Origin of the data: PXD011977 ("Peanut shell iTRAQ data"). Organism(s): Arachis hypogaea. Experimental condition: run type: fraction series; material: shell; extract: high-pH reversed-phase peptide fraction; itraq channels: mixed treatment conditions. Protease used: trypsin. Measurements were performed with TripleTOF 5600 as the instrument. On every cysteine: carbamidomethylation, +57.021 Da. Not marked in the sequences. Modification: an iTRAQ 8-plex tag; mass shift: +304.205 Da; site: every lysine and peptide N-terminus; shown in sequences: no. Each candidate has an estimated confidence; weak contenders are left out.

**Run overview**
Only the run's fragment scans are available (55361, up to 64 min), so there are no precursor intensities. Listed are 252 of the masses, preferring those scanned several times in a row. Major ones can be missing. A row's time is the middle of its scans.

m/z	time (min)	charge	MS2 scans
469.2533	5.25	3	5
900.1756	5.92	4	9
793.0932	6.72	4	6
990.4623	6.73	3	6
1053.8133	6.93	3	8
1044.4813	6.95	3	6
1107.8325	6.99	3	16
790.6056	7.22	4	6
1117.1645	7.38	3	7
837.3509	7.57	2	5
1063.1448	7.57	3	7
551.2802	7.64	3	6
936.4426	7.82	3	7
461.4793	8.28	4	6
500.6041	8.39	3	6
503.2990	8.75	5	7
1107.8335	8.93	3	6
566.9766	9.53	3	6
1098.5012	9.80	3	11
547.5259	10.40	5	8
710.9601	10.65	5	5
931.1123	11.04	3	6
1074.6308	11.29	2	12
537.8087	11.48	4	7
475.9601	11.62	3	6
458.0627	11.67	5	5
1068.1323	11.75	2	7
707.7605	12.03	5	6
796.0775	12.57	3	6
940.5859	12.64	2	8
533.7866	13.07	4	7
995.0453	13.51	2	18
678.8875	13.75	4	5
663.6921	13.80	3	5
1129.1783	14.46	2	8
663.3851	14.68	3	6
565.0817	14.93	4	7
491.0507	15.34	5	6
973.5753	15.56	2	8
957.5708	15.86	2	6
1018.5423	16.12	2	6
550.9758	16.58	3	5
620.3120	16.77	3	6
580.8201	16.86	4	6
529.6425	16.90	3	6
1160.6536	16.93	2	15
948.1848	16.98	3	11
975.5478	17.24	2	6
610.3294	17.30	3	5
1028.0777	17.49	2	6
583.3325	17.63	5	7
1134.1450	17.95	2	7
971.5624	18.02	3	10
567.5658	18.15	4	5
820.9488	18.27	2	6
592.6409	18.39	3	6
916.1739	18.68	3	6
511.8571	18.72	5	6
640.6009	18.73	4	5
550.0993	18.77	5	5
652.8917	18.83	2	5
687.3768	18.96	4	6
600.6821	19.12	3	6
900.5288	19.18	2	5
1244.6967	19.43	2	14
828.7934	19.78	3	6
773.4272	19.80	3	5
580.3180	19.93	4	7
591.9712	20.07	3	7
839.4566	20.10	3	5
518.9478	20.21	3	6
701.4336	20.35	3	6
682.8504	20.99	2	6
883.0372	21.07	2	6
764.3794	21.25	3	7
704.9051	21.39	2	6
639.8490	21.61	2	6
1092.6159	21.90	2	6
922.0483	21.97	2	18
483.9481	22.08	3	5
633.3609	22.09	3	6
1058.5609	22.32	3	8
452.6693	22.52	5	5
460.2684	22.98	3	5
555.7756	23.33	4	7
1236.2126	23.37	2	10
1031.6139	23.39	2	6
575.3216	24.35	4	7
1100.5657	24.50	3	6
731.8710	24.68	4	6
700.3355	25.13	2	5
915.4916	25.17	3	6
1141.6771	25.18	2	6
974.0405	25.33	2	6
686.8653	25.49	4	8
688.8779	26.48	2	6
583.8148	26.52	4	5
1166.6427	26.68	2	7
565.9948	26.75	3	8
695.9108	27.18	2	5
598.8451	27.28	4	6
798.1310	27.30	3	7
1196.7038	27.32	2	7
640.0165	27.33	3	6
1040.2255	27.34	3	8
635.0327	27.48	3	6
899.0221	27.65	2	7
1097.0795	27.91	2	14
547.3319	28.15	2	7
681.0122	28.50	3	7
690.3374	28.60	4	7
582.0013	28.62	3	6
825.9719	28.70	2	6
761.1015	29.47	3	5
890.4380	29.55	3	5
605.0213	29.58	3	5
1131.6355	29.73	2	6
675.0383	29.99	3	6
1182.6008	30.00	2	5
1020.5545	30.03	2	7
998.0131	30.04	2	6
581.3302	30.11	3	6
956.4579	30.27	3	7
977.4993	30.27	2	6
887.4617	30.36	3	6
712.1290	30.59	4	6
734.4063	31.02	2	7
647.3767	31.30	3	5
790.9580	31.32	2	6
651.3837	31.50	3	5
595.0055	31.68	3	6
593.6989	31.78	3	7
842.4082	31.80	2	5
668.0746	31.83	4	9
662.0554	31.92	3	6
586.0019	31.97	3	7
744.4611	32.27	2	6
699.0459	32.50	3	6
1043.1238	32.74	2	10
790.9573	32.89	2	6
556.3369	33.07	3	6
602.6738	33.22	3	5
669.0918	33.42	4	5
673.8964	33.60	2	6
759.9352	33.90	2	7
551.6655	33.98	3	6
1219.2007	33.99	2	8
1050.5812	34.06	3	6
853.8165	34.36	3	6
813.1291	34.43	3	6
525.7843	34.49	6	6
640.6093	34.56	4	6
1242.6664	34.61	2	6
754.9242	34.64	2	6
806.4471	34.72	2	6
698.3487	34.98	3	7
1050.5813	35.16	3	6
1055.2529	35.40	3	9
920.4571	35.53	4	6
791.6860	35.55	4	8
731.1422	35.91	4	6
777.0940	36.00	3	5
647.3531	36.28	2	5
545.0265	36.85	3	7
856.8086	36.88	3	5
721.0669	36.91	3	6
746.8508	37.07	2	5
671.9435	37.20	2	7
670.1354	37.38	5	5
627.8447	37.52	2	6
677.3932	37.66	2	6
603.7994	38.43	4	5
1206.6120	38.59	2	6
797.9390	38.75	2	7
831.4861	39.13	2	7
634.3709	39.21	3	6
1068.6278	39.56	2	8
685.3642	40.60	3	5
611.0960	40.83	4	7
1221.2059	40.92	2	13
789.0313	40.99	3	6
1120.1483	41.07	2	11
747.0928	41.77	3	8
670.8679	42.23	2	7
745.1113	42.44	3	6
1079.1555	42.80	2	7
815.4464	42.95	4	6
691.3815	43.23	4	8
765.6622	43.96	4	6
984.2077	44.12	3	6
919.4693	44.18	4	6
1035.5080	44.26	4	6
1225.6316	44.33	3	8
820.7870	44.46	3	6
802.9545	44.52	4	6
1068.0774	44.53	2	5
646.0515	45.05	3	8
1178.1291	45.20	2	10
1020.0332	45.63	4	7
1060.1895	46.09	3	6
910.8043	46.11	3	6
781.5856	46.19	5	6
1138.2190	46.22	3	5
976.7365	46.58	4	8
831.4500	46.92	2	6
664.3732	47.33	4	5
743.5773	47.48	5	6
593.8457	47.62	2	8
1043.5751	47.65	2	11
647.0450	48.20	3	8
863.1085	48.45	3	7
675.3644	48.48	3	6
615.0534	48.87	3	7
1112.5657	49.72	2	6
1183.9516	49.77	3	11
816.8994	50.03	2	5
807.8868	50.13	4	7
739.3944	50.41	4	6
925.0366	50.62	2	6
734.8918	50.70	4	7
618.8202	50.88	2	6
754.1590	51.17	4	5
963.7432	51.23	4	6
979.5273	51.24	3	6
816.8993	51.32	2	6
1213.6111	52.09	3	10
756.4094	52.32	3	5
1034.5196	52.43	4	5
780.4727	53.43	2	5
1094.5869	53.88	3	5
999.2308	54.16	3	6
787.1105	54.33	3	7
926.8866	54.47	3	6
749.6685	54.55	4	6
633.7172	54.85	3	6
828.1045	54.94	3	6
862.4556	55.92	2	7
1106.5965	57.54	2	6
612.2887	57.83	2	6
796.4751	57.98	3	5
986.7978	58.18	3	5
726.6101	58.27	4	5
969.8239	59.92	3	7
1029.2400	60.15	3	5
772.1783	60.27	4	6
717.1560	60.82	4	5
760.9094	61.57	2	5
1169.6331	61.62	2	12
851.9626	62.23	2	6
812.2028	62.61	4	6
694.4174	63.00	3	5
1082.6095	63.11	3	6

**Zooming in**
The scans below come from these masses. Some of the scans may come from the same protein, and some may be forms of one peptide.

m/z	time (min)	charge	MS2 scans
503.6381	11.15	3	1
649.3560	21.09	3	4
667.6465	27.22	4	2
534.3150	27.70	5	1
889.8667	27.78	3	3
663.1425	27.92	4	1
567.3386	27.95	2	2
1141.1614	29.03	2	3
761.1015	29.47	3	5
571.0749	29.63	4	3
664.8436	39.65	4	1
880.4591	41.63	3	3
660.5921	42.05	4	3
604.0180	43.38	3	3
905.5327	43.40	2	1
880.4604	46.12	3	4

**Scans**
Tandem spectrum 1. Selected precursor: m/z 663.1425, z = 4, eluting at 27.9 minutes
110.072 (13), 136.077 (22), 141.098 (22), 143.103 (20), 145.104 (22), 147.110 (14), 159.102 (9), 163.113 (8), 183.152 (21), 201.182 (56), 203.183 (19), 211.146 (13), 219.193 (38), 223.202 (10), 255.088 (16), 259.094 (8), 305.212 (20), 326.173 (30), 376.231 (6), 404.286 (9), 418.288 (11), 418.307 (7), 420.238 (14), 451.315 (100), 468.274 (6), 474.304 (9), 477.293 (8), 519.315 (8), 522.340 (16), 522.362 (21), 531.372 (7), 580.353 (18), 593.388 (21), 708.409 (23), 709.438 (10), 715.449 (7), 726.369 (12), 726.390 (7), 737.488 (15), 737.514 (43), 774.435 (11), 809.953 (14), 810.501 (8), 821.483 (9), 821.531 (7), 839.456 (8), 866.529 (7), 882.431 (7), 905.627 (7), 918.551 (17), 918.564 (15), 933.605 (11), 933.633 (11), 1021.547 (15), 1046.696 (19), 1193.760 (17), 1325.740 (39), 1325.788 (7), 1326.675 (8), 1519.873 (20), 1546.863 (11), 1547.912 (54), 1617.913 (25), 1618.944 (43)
Leading candidate: KPVIFAD[Dehydrated]GEALPLDAAK (75%); or KPVIFADGE[Dehydrated]ALPLDAAK (10%)
From: TauD/TfdA-like domain-containing protein (Ahy_A07g036206, A0A445CFH3)
Fragment annotation for the first candidate: 451.315 = y1, 522.362 = y2, 593.388 = y3, 708.409 = y4, 918.551 = y6, 737.514 = b1, 933.633 = b3, 1547.912 = b9, 1618.944 = b10, 866.529 = b11²⁺, 905.627 = a3, 326.173 = int PLD, 305.212 = cleaved tag

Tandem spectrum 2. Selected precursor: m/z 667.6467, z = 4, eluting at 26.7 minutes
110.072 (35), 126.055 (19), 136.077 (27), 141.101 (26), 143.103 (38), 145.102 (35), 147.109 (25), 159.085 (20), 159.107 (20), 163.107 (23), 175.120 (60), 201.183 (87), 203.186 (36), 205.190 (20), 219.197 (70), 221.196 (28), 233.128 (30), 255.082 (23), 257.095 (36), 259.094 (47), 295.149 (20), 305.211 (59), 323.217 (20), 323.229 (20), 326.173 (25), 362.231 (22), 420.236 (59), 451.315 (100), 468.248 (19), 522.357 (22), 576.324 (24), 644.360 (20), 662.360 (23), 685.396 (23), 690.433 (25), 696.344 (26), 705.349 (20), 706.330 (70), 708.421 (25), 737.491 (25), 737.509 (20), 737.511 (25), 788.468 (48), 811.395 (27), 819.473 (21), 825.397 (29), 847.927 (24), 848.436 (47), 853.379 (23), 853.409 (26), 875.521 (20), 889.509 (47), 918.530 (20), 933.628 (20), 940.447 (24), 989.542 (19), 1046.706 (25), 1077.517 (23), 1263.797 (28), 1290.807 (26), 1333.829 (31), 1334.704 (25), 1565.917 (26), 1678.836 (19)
Leading candidate: KPVIFADGEALPLDAAK (90%)
From: TauD/TfdA-like domain-containing protein (Ahy_A07g036206, A0A445CFH3)
Fragment annotation: 451.315 = y1, 522.357 = y2, 708.421 = y4, 737.511 = b1, 933.628 = b3, 1046.706 = b4, 690.433 = b7²⁺, 1565.917 = b9, 875.521 = b11²⁺, 305.211 = cleaved tag

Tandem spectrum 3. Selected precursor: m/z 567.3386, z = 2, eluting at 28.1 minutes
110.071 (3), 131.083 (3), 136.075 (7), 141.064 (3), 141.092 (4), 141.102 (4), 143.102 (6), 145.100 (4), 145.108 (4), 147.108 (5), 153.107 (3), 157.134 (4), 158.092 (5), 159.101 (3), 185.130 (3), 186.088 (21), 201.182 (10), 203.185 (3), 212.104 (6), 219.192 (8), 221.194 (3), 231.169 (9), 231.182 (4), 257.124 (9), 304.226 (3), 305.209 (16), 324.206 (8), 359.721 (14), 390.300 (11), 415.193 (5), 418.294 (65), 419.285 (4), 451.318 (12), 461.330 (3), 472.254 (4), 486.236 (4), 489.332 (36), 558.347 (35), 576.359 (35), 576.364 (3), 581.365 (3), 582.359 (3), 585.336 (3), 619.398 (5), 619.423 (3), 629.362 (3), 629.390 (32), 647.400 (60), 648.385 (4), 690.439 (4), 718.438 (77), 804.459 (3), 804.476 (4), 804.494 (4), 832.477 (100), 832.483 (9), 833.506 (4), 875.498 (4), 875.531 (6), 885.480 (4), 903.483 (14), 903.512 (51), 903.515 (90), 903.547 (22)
Leading candidate: IASAANAIV (99%)
From: 60S ribosomal protein L23 (Ahy_A02g009338, A0A445CPT6)
Fragment annotation: 231.169 = y2, 418.294 = b1, 489.332 = b2, 576.364 = b3, 647.400 = b4, 718.438 = b5, 832.483 = b6, 903.515 = b7, 629.390 = b4-H2O, 390.300 = a1, 690.439 = a5, 158.092 = int AN-CO, 186.088 = int AN, 257.124 = int AAN, 305.209 = cleaved tag

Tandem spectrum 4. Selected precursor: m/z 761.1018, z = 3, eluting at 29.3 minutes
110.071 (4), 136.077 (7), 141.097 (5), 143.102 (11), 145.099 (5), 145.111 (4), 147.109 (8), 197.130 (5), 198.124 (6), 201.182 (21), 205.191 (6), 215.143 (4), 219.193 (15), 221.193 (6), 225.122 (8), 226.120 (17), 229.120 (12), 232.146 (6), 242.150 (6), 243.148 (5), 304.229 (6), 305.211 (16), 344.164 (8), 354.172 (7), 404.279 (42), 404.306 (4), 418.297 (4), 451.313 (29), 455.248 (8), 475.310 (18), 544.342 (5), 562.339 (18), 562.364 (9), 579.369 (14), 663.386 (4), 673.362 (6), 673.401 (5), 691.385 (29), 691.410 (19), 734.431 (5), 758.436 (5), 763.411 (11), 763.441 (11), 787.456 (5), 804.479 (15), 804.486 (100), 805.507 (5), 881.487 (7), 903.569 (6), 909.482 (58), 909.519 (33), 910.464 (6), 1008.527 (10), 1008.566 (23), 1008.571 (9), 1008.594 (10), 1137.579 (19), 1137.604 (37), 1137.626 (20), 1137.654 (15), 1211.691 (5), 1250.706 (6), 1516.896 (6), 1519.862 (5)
Leading candidate: VASEAFVEIQVPQQK (99%)
From: TauD/TfdA-like domain-containing protein (Ahy_A07g036206, A0A445CFH3)
Fragment annotation: 451.313 = y1, 579.369 = y2, 804.486 = y4, 903.569 = y5, 1519.862 = y10, 404.279 = b1, 475.310 = b2, 562.339 = b3, 691.385 = b4, 909.482 = b6, 1008.566 = b7, 1137.604 = b8, 1250.706 = b9, 787.456 = y4-NH3, 544.342 = b3-H2O, 242.150 = int IQ, 354.172 = int PQQ, 305.211 = cleaved tag

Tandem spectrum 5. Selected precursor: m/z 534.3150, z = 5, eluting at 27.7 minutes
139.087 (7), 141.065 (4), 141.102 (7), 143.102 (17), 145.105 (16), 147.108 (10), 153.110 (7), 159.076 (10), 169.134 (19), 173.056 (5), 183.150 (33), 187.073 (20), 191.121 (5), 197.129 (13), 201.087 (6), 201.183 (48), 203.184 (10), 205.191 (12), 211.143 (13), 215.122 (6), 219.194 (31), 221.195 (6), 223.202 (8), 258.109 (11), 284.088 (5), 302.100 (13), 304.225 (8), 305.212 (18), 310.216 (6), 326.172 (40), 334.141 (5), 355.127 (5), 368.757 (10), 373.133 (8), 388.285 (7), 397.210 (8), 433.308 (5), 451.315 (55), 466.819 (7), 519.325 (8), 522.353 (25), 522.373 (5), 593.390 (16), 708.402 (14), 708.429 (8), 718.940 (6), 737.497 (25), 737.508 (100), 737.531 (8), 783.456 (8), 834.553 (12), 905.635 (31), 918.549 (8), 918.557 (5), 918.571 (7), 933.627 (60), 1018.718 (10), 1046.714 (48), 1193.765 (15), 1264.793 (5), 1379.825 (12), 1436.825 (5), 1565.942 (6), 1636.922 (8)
Same neutral mass as scan 2, at another charge. Recurring here: scan 2's b1, b3, b4, b9, y1, y2 and y4.
Leading candidate: KPVIFADGEALPLDAAK (99%)
From: TauD/TfdA-like domain-containing protein (Ahy_A07g036206, A0A445CFH3)
Fragment annotation: 451.315 = y1, 522.353 = y2, 593.390 = y3, 708.429 = y4, 918.557 = y6, 737.508 = b1, 834.553 = b2, 933.627 = b3, 1046.714 = b4, 1193.765 = b5, 1264.793 = b6, 1379.825 = b7, 718.940 = b8²⁺, 1565.942 = b9, 783.456 = b9²⁺, 1636.922 = b10, 433.308 = y1-H2O, 905.635 = a3, 1018.718 = a4, 169.134 = int PV-CO, 173.056 = int DG, 183.150 = int LP-CO, 197.129 = int PV, 201.087 = int EA, 211.143 = int LP, 258.109 = int GEA, 373.133 = int ADGE, 305.212 = cleaved tag

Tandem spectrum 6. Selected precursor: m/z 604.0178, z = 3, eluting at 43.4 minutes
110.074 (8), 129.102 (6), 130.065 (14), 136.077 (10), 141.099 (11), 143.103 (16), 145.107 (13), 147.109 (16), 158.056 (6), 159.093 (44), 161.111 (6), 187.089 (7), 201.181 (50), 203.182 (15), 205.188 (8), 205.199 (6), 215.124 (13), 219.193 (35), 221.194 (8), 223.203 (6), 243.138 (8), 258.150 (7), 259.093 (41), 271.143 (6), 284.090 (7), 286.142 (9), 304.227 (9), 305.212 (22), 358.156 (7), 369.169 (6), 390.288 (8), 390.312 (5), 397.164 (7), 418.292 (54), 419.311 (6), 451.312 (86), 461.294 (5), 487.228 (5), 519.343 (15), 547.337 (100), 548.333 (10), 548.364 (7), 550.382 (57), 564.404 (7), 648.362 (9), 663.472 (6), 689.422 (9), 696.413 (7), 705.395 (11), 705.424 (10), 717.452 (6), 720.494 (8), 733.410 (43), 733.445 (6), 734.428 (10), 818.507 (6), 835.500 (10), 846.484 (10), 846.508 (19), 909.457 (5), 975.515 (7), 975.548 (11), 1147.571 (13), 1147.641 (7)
Leading candidate: LEWLEN[Deamidated]GIVK (98%)
From: TauD/TfdA-like domain-containing protein (Ahy_A07g036206, A0A445CFH3)
Fragment annotation: 451.312 = y1, 550.382 = y2, 663.472 = y3, 720.494 = y4, 835.500 = y5, 418.292 = b1, 547.337 = b2, 733.410 = b3, 846.508 = b4, 975.548 = b5, 1147.571 = b7, 818.507 = y5-NH3, 519.343 = a2, 705.424 = a3, 358.156 = int LEN[Deamidated], 159.093 = imm W, 305.212 = cleaved tag

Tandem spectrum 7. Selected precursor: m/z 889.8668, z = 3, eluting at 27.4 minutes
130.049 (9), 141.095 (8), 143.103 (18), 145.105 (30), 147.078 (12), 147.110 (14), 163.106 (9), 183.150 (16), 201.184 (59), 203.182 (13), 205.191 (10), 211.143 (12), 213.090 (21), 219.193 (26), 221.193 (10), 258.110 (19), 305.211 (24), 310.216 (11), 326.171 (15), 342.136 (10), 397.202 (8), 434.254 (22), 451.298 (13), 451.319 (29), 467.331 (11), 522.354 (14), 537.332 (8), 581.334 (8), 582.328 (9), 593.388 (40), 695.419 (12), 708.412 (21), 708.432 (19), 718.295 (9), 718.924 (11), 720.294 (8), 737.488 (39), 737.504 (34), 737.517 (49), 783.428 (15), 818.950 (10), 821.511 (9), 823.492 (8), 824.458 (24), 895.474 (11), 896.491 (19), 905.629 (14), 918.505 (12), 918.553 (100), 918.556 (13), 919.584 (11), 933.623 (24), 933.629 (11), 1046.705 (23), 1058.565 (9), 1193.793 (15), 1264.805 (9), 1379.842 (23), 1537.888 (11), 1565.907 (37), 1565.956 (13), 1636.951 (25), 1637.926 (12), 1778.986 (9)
The same neutral mass as scan 2, at another charge. The peaks in common include scan 2's b1, b3, b4, b9, y1, y2 and y4.
Leading candidate: KPVIFADGEALPLDAAK (99%)
From: TauD/TfdA-like domain-containing protein (Ahy_A07g036206, A0A445CFH3)
Fragment annotation: 451.319 = y1, 522.354 = y2, 593.388 = y3, 708.412 = y4, 821.511 = y5, 918.556 = y6, 737.517 = b1, 933.629 = b3, 1046.705 = b4, 1193.793 = b5, 1264.805 = b6, 1379.842 = b7, 1565.907 = b9, 1636.951 = b10, 905.629 = a3, 258.110 = int GEA, 326.171 = int PLD, 305.211 = cleaved tag

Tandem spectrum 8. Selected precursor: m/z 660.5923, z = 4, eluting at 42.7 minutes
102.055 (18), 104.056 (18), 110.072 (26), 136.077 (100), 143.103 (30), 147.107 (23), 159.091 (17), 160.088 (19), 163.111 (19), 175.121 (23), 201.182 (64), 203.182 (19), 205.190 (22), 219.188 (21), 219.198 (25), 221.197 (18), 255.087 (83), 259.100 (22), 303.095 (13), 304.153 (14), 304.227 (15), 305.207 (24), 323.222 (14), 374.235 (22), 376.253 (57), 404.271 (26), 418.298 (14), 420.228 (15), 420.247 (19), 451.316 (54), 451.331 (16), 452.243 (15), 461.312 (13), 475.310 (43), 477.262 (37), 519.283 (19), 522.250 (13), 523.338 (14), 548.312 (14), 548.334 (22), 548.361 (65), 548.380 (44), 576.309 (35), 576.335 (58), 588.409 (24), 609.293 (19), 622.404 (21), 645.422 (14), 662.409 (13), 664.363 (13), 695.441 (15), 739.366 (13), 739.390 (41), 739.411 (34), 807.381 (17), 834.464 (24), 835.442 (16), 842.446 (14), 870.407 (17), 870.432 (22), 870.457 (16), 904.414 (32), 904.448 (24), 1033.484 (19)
Leading candidate: DGVYMYFEDNAGVIVNPK (99%)
From: 60S ribosomal protein L23 (Ahy_A02g009338, A0A445CPT6)
Fragment annotation: 451.316 = y1, 548.380 = y2, 662.409 = y3, 420.247 = b1, 477.262 = b2, 576.335 = b3, 739.390 = b4, 870.432 = b5, 1033.484 = b6, 548.334 = a3, 102.055 = imm E, 136.077 = imm Y

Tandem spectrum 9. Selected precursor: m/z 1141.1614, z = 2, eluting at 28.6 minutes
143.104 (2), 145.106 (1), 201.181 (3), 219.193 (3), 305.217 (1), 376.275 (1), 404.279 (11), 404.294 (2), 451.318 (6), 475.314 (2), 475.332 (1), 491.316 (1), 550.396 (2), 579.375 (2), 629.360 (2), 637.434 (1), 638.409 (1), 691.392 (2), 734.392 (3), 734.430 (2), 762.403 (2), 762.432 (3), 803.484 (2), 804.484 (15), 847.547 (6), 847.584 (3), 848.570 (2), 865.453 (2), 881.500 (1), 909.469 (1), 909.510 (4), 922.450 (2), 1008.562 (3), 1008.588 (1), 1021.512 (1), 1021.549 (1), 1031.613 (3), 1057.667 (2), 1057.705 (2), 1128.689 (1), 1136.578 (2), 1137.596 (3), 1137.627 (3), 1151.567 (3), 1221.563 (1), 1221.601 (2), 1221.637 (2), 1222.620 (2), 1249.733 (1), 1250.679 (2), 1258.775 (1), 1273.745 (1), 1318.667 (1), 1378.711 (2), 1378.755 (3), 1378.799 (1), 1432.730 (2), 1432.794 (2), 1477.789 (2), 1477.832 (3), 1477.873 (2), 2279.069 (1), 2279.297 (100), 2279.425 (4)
Same neutral mass as scan 4, in a different charge state. Recurring here: scan 4's b2, b4, b7, b8, b9, y1, y2 and y4.
Leading candidate: VASEAFVEIQVPQQK (99%)
From: TauD/TfdA-like domain-containing protein (Ahy_A07g036206, A0A445CFH3)
Fragment annotation: 451.318 = y1, 579.375 = y2, 804.484 = y4, 1031.613 = y6, 1273.745 = y8, 404.279 = b1, 475.314 = b2, 691.392 = b4, 762.432 = b5, 909.510 = b6, 1008.562 = b7, 1137.596 = b8, 1250.679 = b9, 1378.755 = b10, 1477.832 = b11, 734.430 = a5, 881.500 = a6

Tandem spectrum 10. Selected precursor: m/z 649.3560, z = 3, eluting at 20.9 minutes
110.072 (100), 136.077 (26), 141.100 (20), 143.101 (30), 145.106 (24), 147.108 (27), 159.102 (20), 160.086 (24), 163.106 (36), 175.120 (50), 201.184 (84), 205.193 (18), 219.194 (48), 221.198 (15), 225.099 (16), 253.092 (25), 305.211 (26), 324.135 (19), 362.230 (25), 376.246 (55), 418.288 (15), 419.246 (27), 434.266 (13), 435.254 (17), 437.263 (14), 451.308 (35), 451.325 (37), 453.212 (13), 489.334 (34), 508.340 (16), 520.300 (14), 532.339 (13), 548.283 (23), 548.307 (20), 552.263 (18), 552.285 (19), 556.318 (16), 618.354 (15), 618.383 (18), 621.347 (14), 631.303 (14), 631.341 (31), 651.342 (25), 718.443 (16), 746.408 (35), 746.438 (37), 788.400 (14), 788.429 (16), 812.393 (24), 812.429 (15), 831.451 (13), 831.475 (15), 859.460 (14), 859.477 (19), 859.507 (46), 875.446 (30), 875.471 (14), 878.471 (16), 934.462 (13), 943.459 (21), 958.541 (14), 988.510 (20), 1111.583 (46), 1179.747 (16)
Leading candidate: GGETPIVLSHVVYDR (99%)
From: TauD/TfdA-like domain-containing protein (Ahy_A07g036206, A0A445CFH3)
Fragment annotation: 175.120 = y1, 453.212 = y3, 552.285 = y4, 651.342 = y5, 788.400 = y6, 875.446 = y7, 988.510 = y8, 362.230 = b1, 548.307 = b3, 746.408 = b5, 859.477 = b6, 958.541 = b7, 631.341 = b4-H2O, 520.300 = a3, 110.072 = imm H, 136.077 = imm Y, 305.211 = cleaved tag

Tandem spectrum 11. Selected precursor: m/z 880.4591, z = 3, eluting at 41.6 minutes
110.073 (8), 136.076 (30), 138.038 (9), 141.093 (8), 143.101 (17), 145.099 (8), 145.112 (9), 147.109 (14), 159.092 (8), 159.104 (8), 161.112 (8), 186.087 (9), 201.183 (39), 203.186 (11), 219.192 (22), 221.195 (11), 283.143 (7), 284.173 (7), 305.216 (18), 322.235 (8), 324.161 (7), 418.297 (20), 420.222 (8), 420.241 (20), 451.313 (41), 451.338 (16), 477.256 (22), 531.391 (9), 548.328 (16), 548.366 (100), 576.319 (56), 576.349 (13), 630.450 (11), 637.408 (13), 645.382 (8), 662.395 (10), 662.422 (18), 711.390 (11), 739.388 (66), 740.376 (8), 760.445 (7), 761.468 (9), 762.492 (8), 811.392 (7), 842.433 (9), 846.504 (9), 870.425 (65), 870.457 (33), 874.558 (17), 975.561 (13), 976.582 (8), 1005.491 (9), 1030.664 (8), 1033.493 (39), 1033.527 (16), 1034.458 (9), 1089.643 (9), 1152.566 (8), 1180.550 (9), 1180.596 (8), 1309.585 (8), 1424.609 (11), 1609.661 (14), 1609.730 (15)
The same neutral mass as scan 8, in a different charge state. Recurring here: that scan's b1, b2, b4, b5, b6, y1, y2 and y3.
Leading candidate: DGVYMYFEDNAGVIVNPK (99%)
From: 60S ribosomal protein L23 (Ahy_A02g009338, A0A445CPT6)
Fragment annotation: 451.313 = y1, 548.366 = y2, 662.422 = y3, 761.468 = y4, 874.558 = y5, 1030.664 = y7, 420.241 = b1, 477.256 = b2, 576.319 = b3, 739.388 = b4, 870.425 = b5, 1033.493 = b6, 1180.550 = b7, 1309.585 = b8, 1424.609 = b9, 1609.730 = b11, 645.382 = y3-NH3, 548.328 = a3, 711.390 = a4, 842.433 = a5, 1005.491 = a6, 1152.566 = a7, 186.087 = int NA, 136.076 = imm Y

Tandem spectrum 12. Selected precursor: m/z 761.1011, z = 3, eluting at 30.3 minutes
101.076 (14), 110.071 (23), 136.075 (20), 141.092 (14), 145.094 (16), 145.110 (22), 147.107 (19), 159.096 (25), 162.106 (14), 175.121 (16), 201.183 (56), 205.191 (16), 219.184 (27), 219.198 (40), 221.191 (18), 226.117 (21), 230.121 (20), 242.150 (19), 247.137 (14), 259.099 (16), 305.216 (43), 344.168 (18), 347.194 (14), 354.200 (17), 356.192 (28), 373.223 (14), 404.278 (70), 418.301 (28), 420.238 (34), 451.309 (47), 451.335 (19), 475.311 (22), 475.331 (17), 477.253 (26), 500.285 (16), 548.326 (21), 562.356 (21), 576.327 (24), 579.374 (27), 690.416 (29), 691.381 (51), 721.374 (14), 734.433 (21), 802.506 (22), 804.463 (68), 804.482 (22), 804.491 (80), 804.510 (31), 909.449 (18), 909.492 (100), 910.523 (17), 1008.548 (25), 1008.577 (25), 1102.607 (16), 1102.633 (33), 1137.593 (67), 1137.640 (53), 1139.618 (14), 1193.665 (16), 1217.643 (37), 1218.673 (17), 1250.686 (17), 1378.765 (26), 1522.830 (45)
Same precursor as scan 4. The peaks in common include scan 4's b4, b6, b7, b8, b9, y1, y2 and y4.
Leading candidate: VASEAFVEIQVPQQK (99%)
From: TauD/TfdA-like domain-containing protein (Ahy_A07g036206, A0A445CFH3)
Fragment annotation: 451.309 = y1, 579.374 = y2, 804.491 = y4, 404.278 = b1, 475.311 = b2, 562.356 = b3, 691.381 = b4, 909.492 = b6, 1008.577 = b7, 1137.593 = b8, 1250.686 = b9, 1378.765 = b10, 690.416 = y3-NH3

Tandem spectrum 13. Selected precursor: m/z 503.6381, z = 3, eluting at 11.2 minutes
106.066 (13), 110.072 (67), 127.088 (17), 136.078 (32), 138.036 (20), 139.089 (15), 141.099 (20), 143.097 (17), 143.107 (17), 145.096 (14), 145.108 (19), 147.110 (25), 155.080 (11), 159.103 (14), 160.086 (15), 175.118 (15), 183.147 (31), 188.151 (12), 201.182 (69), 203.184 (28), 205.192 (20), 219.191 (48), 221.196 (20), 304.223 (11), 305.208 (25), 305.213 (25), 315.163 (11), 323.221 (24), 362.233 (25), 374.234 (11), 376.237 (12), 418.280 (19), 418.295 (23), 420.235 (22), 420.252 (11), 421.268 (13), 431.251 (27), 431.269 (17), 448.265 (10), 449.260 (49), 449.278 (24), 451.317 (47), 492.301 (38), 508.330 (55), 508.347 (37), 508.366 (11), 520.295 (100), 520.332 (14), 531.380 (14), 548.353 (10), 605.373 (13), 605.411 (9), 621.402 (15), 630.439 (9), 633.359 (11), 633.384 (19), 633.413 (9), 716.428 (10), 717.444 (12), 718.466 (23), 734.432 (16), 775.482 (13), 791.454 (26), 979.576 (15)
Leading candidate: GSAITGPIGK (99%)
From: 60S ribosomal protein L23 (Ahy_A02g009338, A0A445CPT6)
Fragment annotation: 451.317 = y1, 718.466 = y4, 362.233 = b1, 449.260 = b2, 520.295 = b3, 633.384 = b4, 734.432 = b5, 791.454 = b6, 431.251 = b2-H2O, 716.428 = b5-H2O, 421.268 = a2, 492.301 = a3, 305.213 = cleaved tag

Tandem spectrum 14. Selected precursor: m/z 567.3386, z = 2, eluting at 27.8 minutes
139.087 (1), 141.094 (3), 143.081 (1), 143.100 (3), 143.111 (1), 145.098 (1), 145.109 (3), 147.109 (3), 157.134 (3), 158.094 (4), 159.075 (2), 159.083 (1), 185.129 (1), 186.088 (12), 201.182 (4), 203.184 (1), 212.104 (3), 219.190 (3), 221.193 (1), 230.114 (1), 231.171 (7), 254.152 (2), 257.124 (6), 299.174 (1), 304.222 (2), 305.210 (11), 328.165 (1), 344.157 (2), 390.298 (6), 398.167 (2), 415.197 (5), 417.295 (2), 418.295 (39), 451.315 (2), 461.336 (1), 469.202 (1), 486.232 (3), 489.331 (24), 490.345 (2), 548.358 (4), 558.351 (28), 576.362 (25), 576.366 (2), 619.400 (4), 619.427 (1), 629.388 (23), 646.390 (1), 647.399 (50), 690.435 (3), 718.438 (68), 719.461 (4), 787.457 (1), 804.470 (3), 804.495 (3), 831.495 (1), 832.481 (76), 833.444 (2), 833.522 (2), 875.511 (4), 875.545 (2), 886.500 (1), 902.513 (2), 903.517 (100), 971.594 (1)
Same precursor as scan 3 and at about the same time. Shared peaks include scan 3's b1, b2, b3, b4, b5, b6, b7 and y2.
Leading candidate: IASAANAIV (99%)
From: 60S ribosomal protein L23 (Ahy_A02g009338, A0A445CPT6)
Fragment annotation: 231.171 = y2, 418.295 = b1, 489.331 = b2, 576.366 = b3, 647.399 = b4, 718.438 = b5, 832.481 = b6, 903.517 = b7, 558.351 = b3-H2O, 629.388 = b4-H2O, 886.500 = b7-NH3, 390.298 = a1, 461.336 = a2, 143.081 = int AA, 157.134 = int AI-CO, 158.094 = int AN-CO, 159.075 = int AS, 185.129 = int AI, 186.088 = int AN, 212.104 = int ASA-H2O, 230.114 = int ASA, 257.124 = int AAN, 344.157 = int SAAN, 305.210 = cleaved tag

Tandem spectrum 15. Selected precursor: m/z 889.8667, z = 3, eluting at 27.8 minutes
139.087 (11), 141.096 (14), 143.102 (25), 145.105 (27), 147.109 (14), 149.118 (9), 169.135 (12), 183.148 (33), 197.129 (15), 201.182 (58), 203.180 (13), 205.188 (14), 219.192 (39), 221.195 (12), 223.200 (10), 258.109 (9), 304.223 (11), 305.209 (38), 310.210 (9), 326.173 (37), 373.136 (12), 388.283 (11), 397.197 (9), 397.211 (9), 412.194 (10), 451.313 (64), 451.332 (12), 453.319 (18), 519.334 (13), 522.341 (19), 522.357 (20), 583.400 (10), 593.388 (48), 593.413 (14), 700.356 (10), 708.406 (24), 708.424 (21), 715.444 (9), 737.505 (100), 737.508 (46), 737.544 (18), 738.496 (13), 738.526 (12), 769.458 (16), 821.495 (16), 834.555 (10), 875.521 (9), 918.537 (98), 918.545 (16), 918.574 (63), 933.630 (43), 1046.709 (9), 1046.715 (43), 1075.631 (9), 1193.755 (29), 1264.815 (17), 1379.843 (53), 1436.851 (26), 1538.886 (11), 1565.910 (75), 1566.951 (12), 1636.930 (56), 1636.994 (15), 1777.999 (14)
Same precursor as scan 7 and at about the same time. Shared peaks include scan 7's b9, b10, y1, y2, y3, y4, y5 and y6.
Leading candidate: KPVIFADGEALPLDAAK (99%)
From: TauD/TfdA-like domain-containing protein (Ahy_A07g036206, A0A445CFH3)
Fragment annotation: 451.313 = y1, 522.357 = y2, 593.388 = y3, 708.424 = y4, 821.495 = y5, 918.545 = y6, 737.508 = b1, 834.555 = b2, 933.630 = b3, 1046.715 = b4, 1193.755 = b5, 1264.815 = b6, 1379.843 = b7, 1436.851 = b8, 1565.910 = b9, 1636.930 = b10, 875.521 = b11²⁺, 258.109 = int GEA, 310.210 = int PVI, 373.136 = int ADGE, 305.209 = cleaved tag

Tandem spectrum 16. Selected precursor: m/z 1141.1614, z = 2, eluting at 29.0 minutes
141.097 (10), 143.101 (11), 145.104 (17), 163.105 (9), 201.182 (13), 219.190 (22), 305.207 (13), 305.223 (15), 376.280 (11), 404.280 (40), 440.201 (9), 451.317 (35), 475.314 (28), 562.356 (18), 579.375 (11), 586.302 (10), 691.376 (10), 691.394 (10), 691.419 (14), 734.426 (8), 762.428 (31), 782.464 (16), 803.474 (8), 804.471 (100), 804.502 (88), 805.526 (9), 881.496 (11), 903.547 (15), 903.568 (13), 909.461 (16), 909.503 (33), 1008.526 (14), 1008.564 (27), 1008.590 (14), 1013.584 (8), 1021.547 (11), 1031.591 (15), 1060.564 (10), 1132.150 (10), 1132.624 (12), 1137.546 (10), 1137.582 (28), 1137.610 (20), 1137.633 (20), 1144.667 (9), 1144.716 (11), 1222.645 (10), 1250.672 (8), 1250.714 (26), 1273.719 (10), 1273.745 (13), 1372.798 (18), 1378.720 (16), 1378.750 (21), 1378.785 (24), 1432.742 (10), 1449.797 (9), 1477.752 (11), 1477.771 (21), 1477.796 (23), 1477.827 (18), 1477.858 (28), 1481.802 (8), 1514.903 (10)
The same precursor as scan 9 and at about the same time. Recurring here: that scan's b7, b8, b10, b11, y1, y2, y4 and y8.
Leading candidate: VASEAFVEIQVPQQK (99%)
From: TauD/TfdA-like domain-containing protein (Ahy_A07g036206, A0A445CFH3)
Fragment annotation: 451.317 = y1, 579.375 = y2, 804.502 = y4, 903.547 = y5, 1144.716 = y7, 1273.745 = y8, 1372.798 = y9, 404.280 = b1, 475.314 = b2, 562.356 = b3, 691.394 = b4, 762.428 = b5, 909.503 = b6, 1008.564 = b7, 1137.610 = b8, 1250.714 = b9, 1378.750 = b10, 1477.827 = b11, 376.280 = a1, 1132.150 = parent-H2O²⁺, 1132.624 = parent-NH3²⁺

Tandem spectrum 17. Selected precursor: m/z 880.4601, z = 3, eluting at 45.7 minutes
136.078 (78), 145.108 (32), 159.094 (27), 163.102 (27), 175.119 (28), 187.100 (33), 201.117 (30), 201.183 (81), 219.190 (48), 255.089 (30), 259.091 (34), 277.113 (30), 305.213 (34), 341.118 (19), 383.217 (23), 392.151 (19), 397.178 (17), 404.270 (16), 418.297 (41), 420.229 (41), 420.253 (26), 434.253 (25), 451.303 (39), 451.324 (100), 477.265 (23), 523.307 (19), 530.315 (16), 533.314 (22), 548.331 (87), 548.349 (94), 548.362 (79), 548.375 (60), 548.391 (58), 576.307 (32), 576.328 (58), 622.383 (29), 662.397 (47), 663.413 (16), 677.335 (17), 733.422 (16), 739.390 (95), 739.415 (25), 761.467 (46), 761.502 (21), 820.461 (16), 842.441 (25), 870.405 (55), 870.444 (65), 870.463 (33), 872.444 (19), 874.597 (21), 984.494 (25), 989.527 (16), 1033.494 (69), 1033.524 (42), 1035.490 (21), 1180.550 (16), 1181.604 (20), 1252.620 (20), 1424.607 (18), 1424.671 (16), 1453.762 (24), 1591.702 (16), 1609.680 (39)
The same precursor as scan 11, but 4 min later. Shared peaks include that scan's b3, b4, b5, b6, b7, b9, y1 and y2.
Leading candidate: DGVYMYFEDNAGVIVNPK (99%)
From: 60S ribosomal protein L23 (Ahy_A02g009338, A0A445CPT6)
Fragment annotation: 451.324 = y1, 548.375 = y2, 477.265 = b2, 576.328 = b3, 739.390 = b4, 870.444 = b5, 1033.494 = b6, 1180.550 = b7, 1424.607 = b9, 1591.702 = b11-H2O, 548.331 = a3, 842.441 = a5, 136.078 = imm Y, 305.213 = cleaved tag

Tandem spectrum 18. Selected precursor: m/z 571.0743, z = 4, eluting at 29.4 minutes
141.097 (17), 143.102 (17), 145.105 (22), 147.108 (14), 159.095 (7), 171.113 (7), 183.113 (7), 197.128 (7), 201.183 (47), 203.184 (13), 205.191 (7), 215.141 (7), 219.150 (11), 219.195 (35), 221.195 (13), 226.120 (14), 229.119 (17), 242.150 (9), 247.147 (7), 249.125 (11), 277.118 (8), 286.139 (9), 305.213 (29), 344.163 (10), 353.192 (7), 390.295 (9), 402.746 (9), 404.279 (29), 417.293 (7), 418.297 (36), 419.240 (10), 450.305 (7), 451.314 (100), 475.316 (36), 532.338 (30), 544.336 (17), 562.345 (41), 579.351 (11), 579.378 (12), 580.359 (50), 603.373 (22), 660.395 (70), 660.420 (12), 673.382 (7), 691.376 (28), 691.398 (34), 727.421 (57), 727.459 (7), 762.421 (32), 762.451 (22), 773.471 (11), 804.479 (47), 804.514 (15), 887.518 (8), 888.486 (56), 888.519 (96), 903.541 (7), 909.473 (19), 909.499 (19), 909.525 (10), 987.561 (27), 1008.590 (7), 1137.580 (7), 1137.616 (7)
Same neutral mass as scan 12, in a different charge state. The peaks in common include that scan's b2, b3, b4, b6, b8, y1, y2 and y4.
Leading candidate: VASEAFVEIQVPQQK (99%)
From: TauD/TfdA-like domain-containing protein (Ahy_A07g036206, A0A445CFH3)
Fragment annotation: 451.314 = y1, 579.378 = y2, 804.479 = y4, 402.746 = y4²⁺, 903.541 = y5, 404.279 = b1, 475.316 = b2, 562.345 = b3, 691.398 = b4, 762.421 = b5, 909.499 = b6, 1137.616 = b8, 544.336 = b3-H2O, 673.382 = b4-H2O, 305.213 = cleaved tag
Probably co-isolated: LGGAGLDVFEK/3 at m/z 572.00, with 532.338 = b3, 580.359 = y2, 603.373 = b4, 660.395 = b5, 727.421 = y3

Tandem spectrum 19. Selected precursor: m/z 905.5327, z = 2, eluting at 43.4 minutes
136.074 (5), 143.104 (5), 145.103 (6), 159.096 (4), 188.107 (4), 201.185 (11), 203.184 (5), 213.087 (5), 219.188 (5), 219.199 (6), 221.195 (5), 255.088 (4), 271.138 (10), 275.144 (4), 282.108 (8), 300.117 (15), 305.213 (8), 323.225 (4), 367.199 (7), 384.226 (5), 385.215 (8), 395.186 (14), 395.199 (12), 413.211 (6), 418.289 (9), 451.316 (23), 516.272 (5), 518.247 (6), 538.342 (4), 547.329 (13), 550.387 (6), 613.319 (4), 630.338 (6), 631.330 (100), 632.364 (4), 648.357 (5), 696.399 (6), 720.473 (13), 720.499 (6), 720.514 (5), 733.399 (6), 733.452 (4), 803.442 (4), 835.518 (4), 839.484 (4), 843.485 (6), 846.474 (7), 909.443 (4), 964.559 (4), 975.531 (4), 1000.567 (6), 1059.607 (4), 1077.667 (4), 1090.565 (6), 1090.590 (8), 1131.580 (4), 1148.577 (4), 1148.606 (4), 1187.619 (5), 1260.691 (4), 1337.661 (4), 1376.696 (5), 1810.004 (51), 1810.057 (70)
Same neutral mass as scan 6, at another charge and at about the same time. The peaks in common include scan 6's b1, b2, b5, y1, y2, y4 and y5.
Leading candidate: LEWLEN[Deamidated]GIVK (90%)
From: TauD/TfdA-like domain-containing protein (Ahy_A07g036206, A0A445CFH3)
Fragment annotation: 451.316 = y1, 550.387 = y2, 720.499 = y4, 835.518 = y5, 964.559 = y6, 1077.667 = y7, 632.364 = y8²⁺, 418.289 = b1, 547.329 = b2, 975.531 = b5, 1090.565 = b6, 1260.691 = b8, 1810.057 = parent, 305.213 = cleaved tag

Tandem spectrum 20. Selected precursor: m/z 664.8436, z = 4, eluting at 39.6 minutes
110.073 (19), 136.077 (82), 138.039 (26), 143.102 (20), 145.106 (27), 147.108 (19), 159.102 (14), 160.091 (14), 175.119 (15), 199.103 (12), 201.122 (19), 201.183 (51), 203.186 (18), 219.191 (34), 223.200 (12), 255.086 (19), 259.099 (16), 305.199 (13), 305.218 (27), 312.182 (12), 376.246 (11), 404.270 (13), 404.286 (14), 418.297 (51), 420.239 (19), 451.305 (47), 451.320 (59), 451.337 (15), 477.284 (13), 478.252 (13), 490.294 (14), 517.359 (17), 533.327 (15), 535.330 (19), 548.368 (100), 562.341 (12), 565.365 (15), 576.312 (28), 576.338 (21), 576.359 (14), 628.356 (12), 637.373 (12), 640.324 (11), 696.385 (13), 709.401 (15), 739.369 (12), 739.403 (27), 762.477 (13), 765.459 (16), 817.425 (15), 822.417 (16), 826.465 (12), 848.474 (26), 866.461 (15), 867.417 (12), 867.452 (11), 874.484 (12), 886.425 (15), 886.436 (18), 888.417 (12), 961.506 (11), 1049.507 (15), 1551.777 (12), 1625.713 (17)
Relative to scan 17, the neutral mass is about 16.99 Da heavier. Shared peaks include scan 17's b3, b4, y1 and y2.
Leading candidate: DGVYM[Oxidation]YFEDNAGVIVN[Deamidated]PK (80%); or DGVYM[Oxidation]YFEDNAGVIVNPK as its M+1 isotope (10%)
From: 60S ribosomal protein L23 (Ahy_A02g009338, A0A445CPT6)
Fragment annotation for the first candidate: 451.320 = y1, 548.368 = y2, 762.477 = y4, 420.239 = b1, 576.338 = b3, 739.403 = b4, 886.425 = b5, 1049.507 = b6, 1625.713 = b11, 136.077 = imm Y

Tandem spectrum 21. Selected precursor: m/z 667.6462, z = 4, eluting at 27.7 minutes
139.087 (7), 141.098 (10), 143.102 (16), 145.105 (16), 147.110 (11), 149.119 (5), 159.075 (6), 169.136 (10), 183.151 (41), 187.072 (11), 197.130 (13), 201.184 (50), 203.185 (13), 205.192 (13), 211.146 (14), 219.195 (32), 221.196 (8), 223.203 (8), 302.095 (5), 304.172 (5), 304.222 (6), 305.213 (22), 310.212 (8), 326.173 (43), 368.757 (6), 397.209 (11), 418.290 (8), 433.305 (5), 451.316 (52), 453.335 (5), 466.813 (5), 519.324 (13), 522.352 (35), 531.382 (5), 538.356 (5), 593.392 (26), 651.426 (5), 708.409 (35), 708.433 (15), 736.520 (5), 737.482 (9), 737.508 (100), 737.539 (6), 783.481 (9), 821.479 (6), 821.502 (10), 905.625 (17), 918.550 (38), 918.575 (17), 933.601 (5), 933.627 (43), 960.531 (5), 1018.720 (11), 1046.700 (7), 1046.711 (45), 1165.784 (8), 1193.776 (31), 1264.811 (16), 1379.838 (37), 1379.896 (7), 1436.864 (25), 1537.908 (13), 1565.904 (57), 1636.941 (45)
Same precursor as scan 2. Shared peaks include that scan's b1, b3, b4, b9, y1, y2 and y4.
Leading candidate: KPVIFADGEALPLDAAK (99%)
From: TauD/TfdA-like domain-containing protein (Ahy_A07g036206, A0A445CFH3)
Fragment annotation: 451.316 = y1, 522.352 = y2, 593.392 = y3, 708.409 = y4, 821.502 = y5, 918.550 = y6, 737.508 = b1, 933.627 = b3, 1046.711 = b4, 1193.776 = b5, 1264.811 = b6, 1379.838 = b7, 1436.864 = b8, 1565.904 = b9, 1636.941 = b10, 433.305 = y1-H2O, 905.625 = a3, 1018.720 = a4, 1165.784 = a5, 1537.908 = a9, 159.075 = int AD-CO, 187.072 = int AD, 302.095 = int DGE, 310.212 = int PVI, 305.213 = cleaved tag

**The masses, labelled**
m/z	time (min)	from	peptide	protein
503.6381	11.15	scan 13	GSAITGPIGK	60S ribosomal protein L23 (A0A445CPT6)
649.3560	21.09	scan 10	GGETPIVLSHVVYDR	TauD/TfdA-like domain-containing protein (A0A445CFH3)
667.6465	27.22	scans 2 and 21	KPVIFADGEALPLDAAK	TauD/TfdA-like domain-containing protein (A0A445CFH3)
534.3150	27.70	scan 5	KPVIFADGEALPLDAAK	TauD/TfdA-like domain-containing protein (A0A445CFH3)
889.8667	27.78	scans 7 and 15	KPVIFADGEALPLDAAK	TauD/TfdA-like domain-containing protein (A0A445CFH3)
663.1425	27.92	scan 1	KPVIFAD[Dehydrated]GEALPLDAAK (site uncertain)	TauD/TfdA-like domain-containing protein (A0A445CFH3)
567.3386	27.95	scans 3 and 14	IASAANAIV	60S ribosomal protein L23 (A0A445CPT6)
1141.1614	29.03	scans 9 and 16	VASEAFVEIQVPQQK	TauD/TfdA-like domain-containing protein (A0A445CFH3)
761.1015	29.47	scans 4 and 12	VASEAFVEIQVPQQK	TauD/TfdA-like domain-containing protein (A0A445CFH3)
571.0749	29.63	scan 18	VASEAFVEIQVPQQK	TauD/TfdA-like domain-containing protein (A0A445CFH3)
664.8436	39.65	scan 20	DGVYM[Oxidation]YFEDNAGVIVN[Deamidated]PK (uncertain)	60S ribosomal protein L23 (A0A445CPT6)
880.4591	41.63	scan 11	DGVYMYFEDNAGVIVNPK	60S ribosomal protein L23 (A0A445CPT6)
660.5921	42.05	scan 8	DGVYMYFEDNAGVIVNPK	60S ribosomal protein L23 (A0A445CPT6)
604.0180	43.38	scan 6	LEWLEN[Deamidated]GIVK	TauD/TfdA-like domain-containing protein (A0A445CFH3)
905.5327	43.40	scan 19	LEWLEN[Deamidated]GIVK	TauD/TfdA-like domain-containing protein (A0A445CFH3)
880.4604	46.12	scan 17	DGVYMYFEDNAGVIVNPK	60S ribosomal protein L23 (A0A445CPT6)

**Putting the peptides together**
- Scans 1, 2, 4, 5, 6, 7, 9, 10, 12, 15, 16, 18, 19 and 21: 4 peptides of TauD/TfdA-like domain-containing protein (Ahy_A07g036206, A0A445CFH3). These scans cover residues 2-16, 138-152, 211-220 and 252-268 of its 315 residues.
- Scans 3, 8, 11, 13, 14, 17 and 20: 3 peptides of 60S ribosomal protein L23 (Ahy_A02g009338, A0A445CPT6). These scans cover residues 93-110, 115-124 and 133-141 of its 141 residues.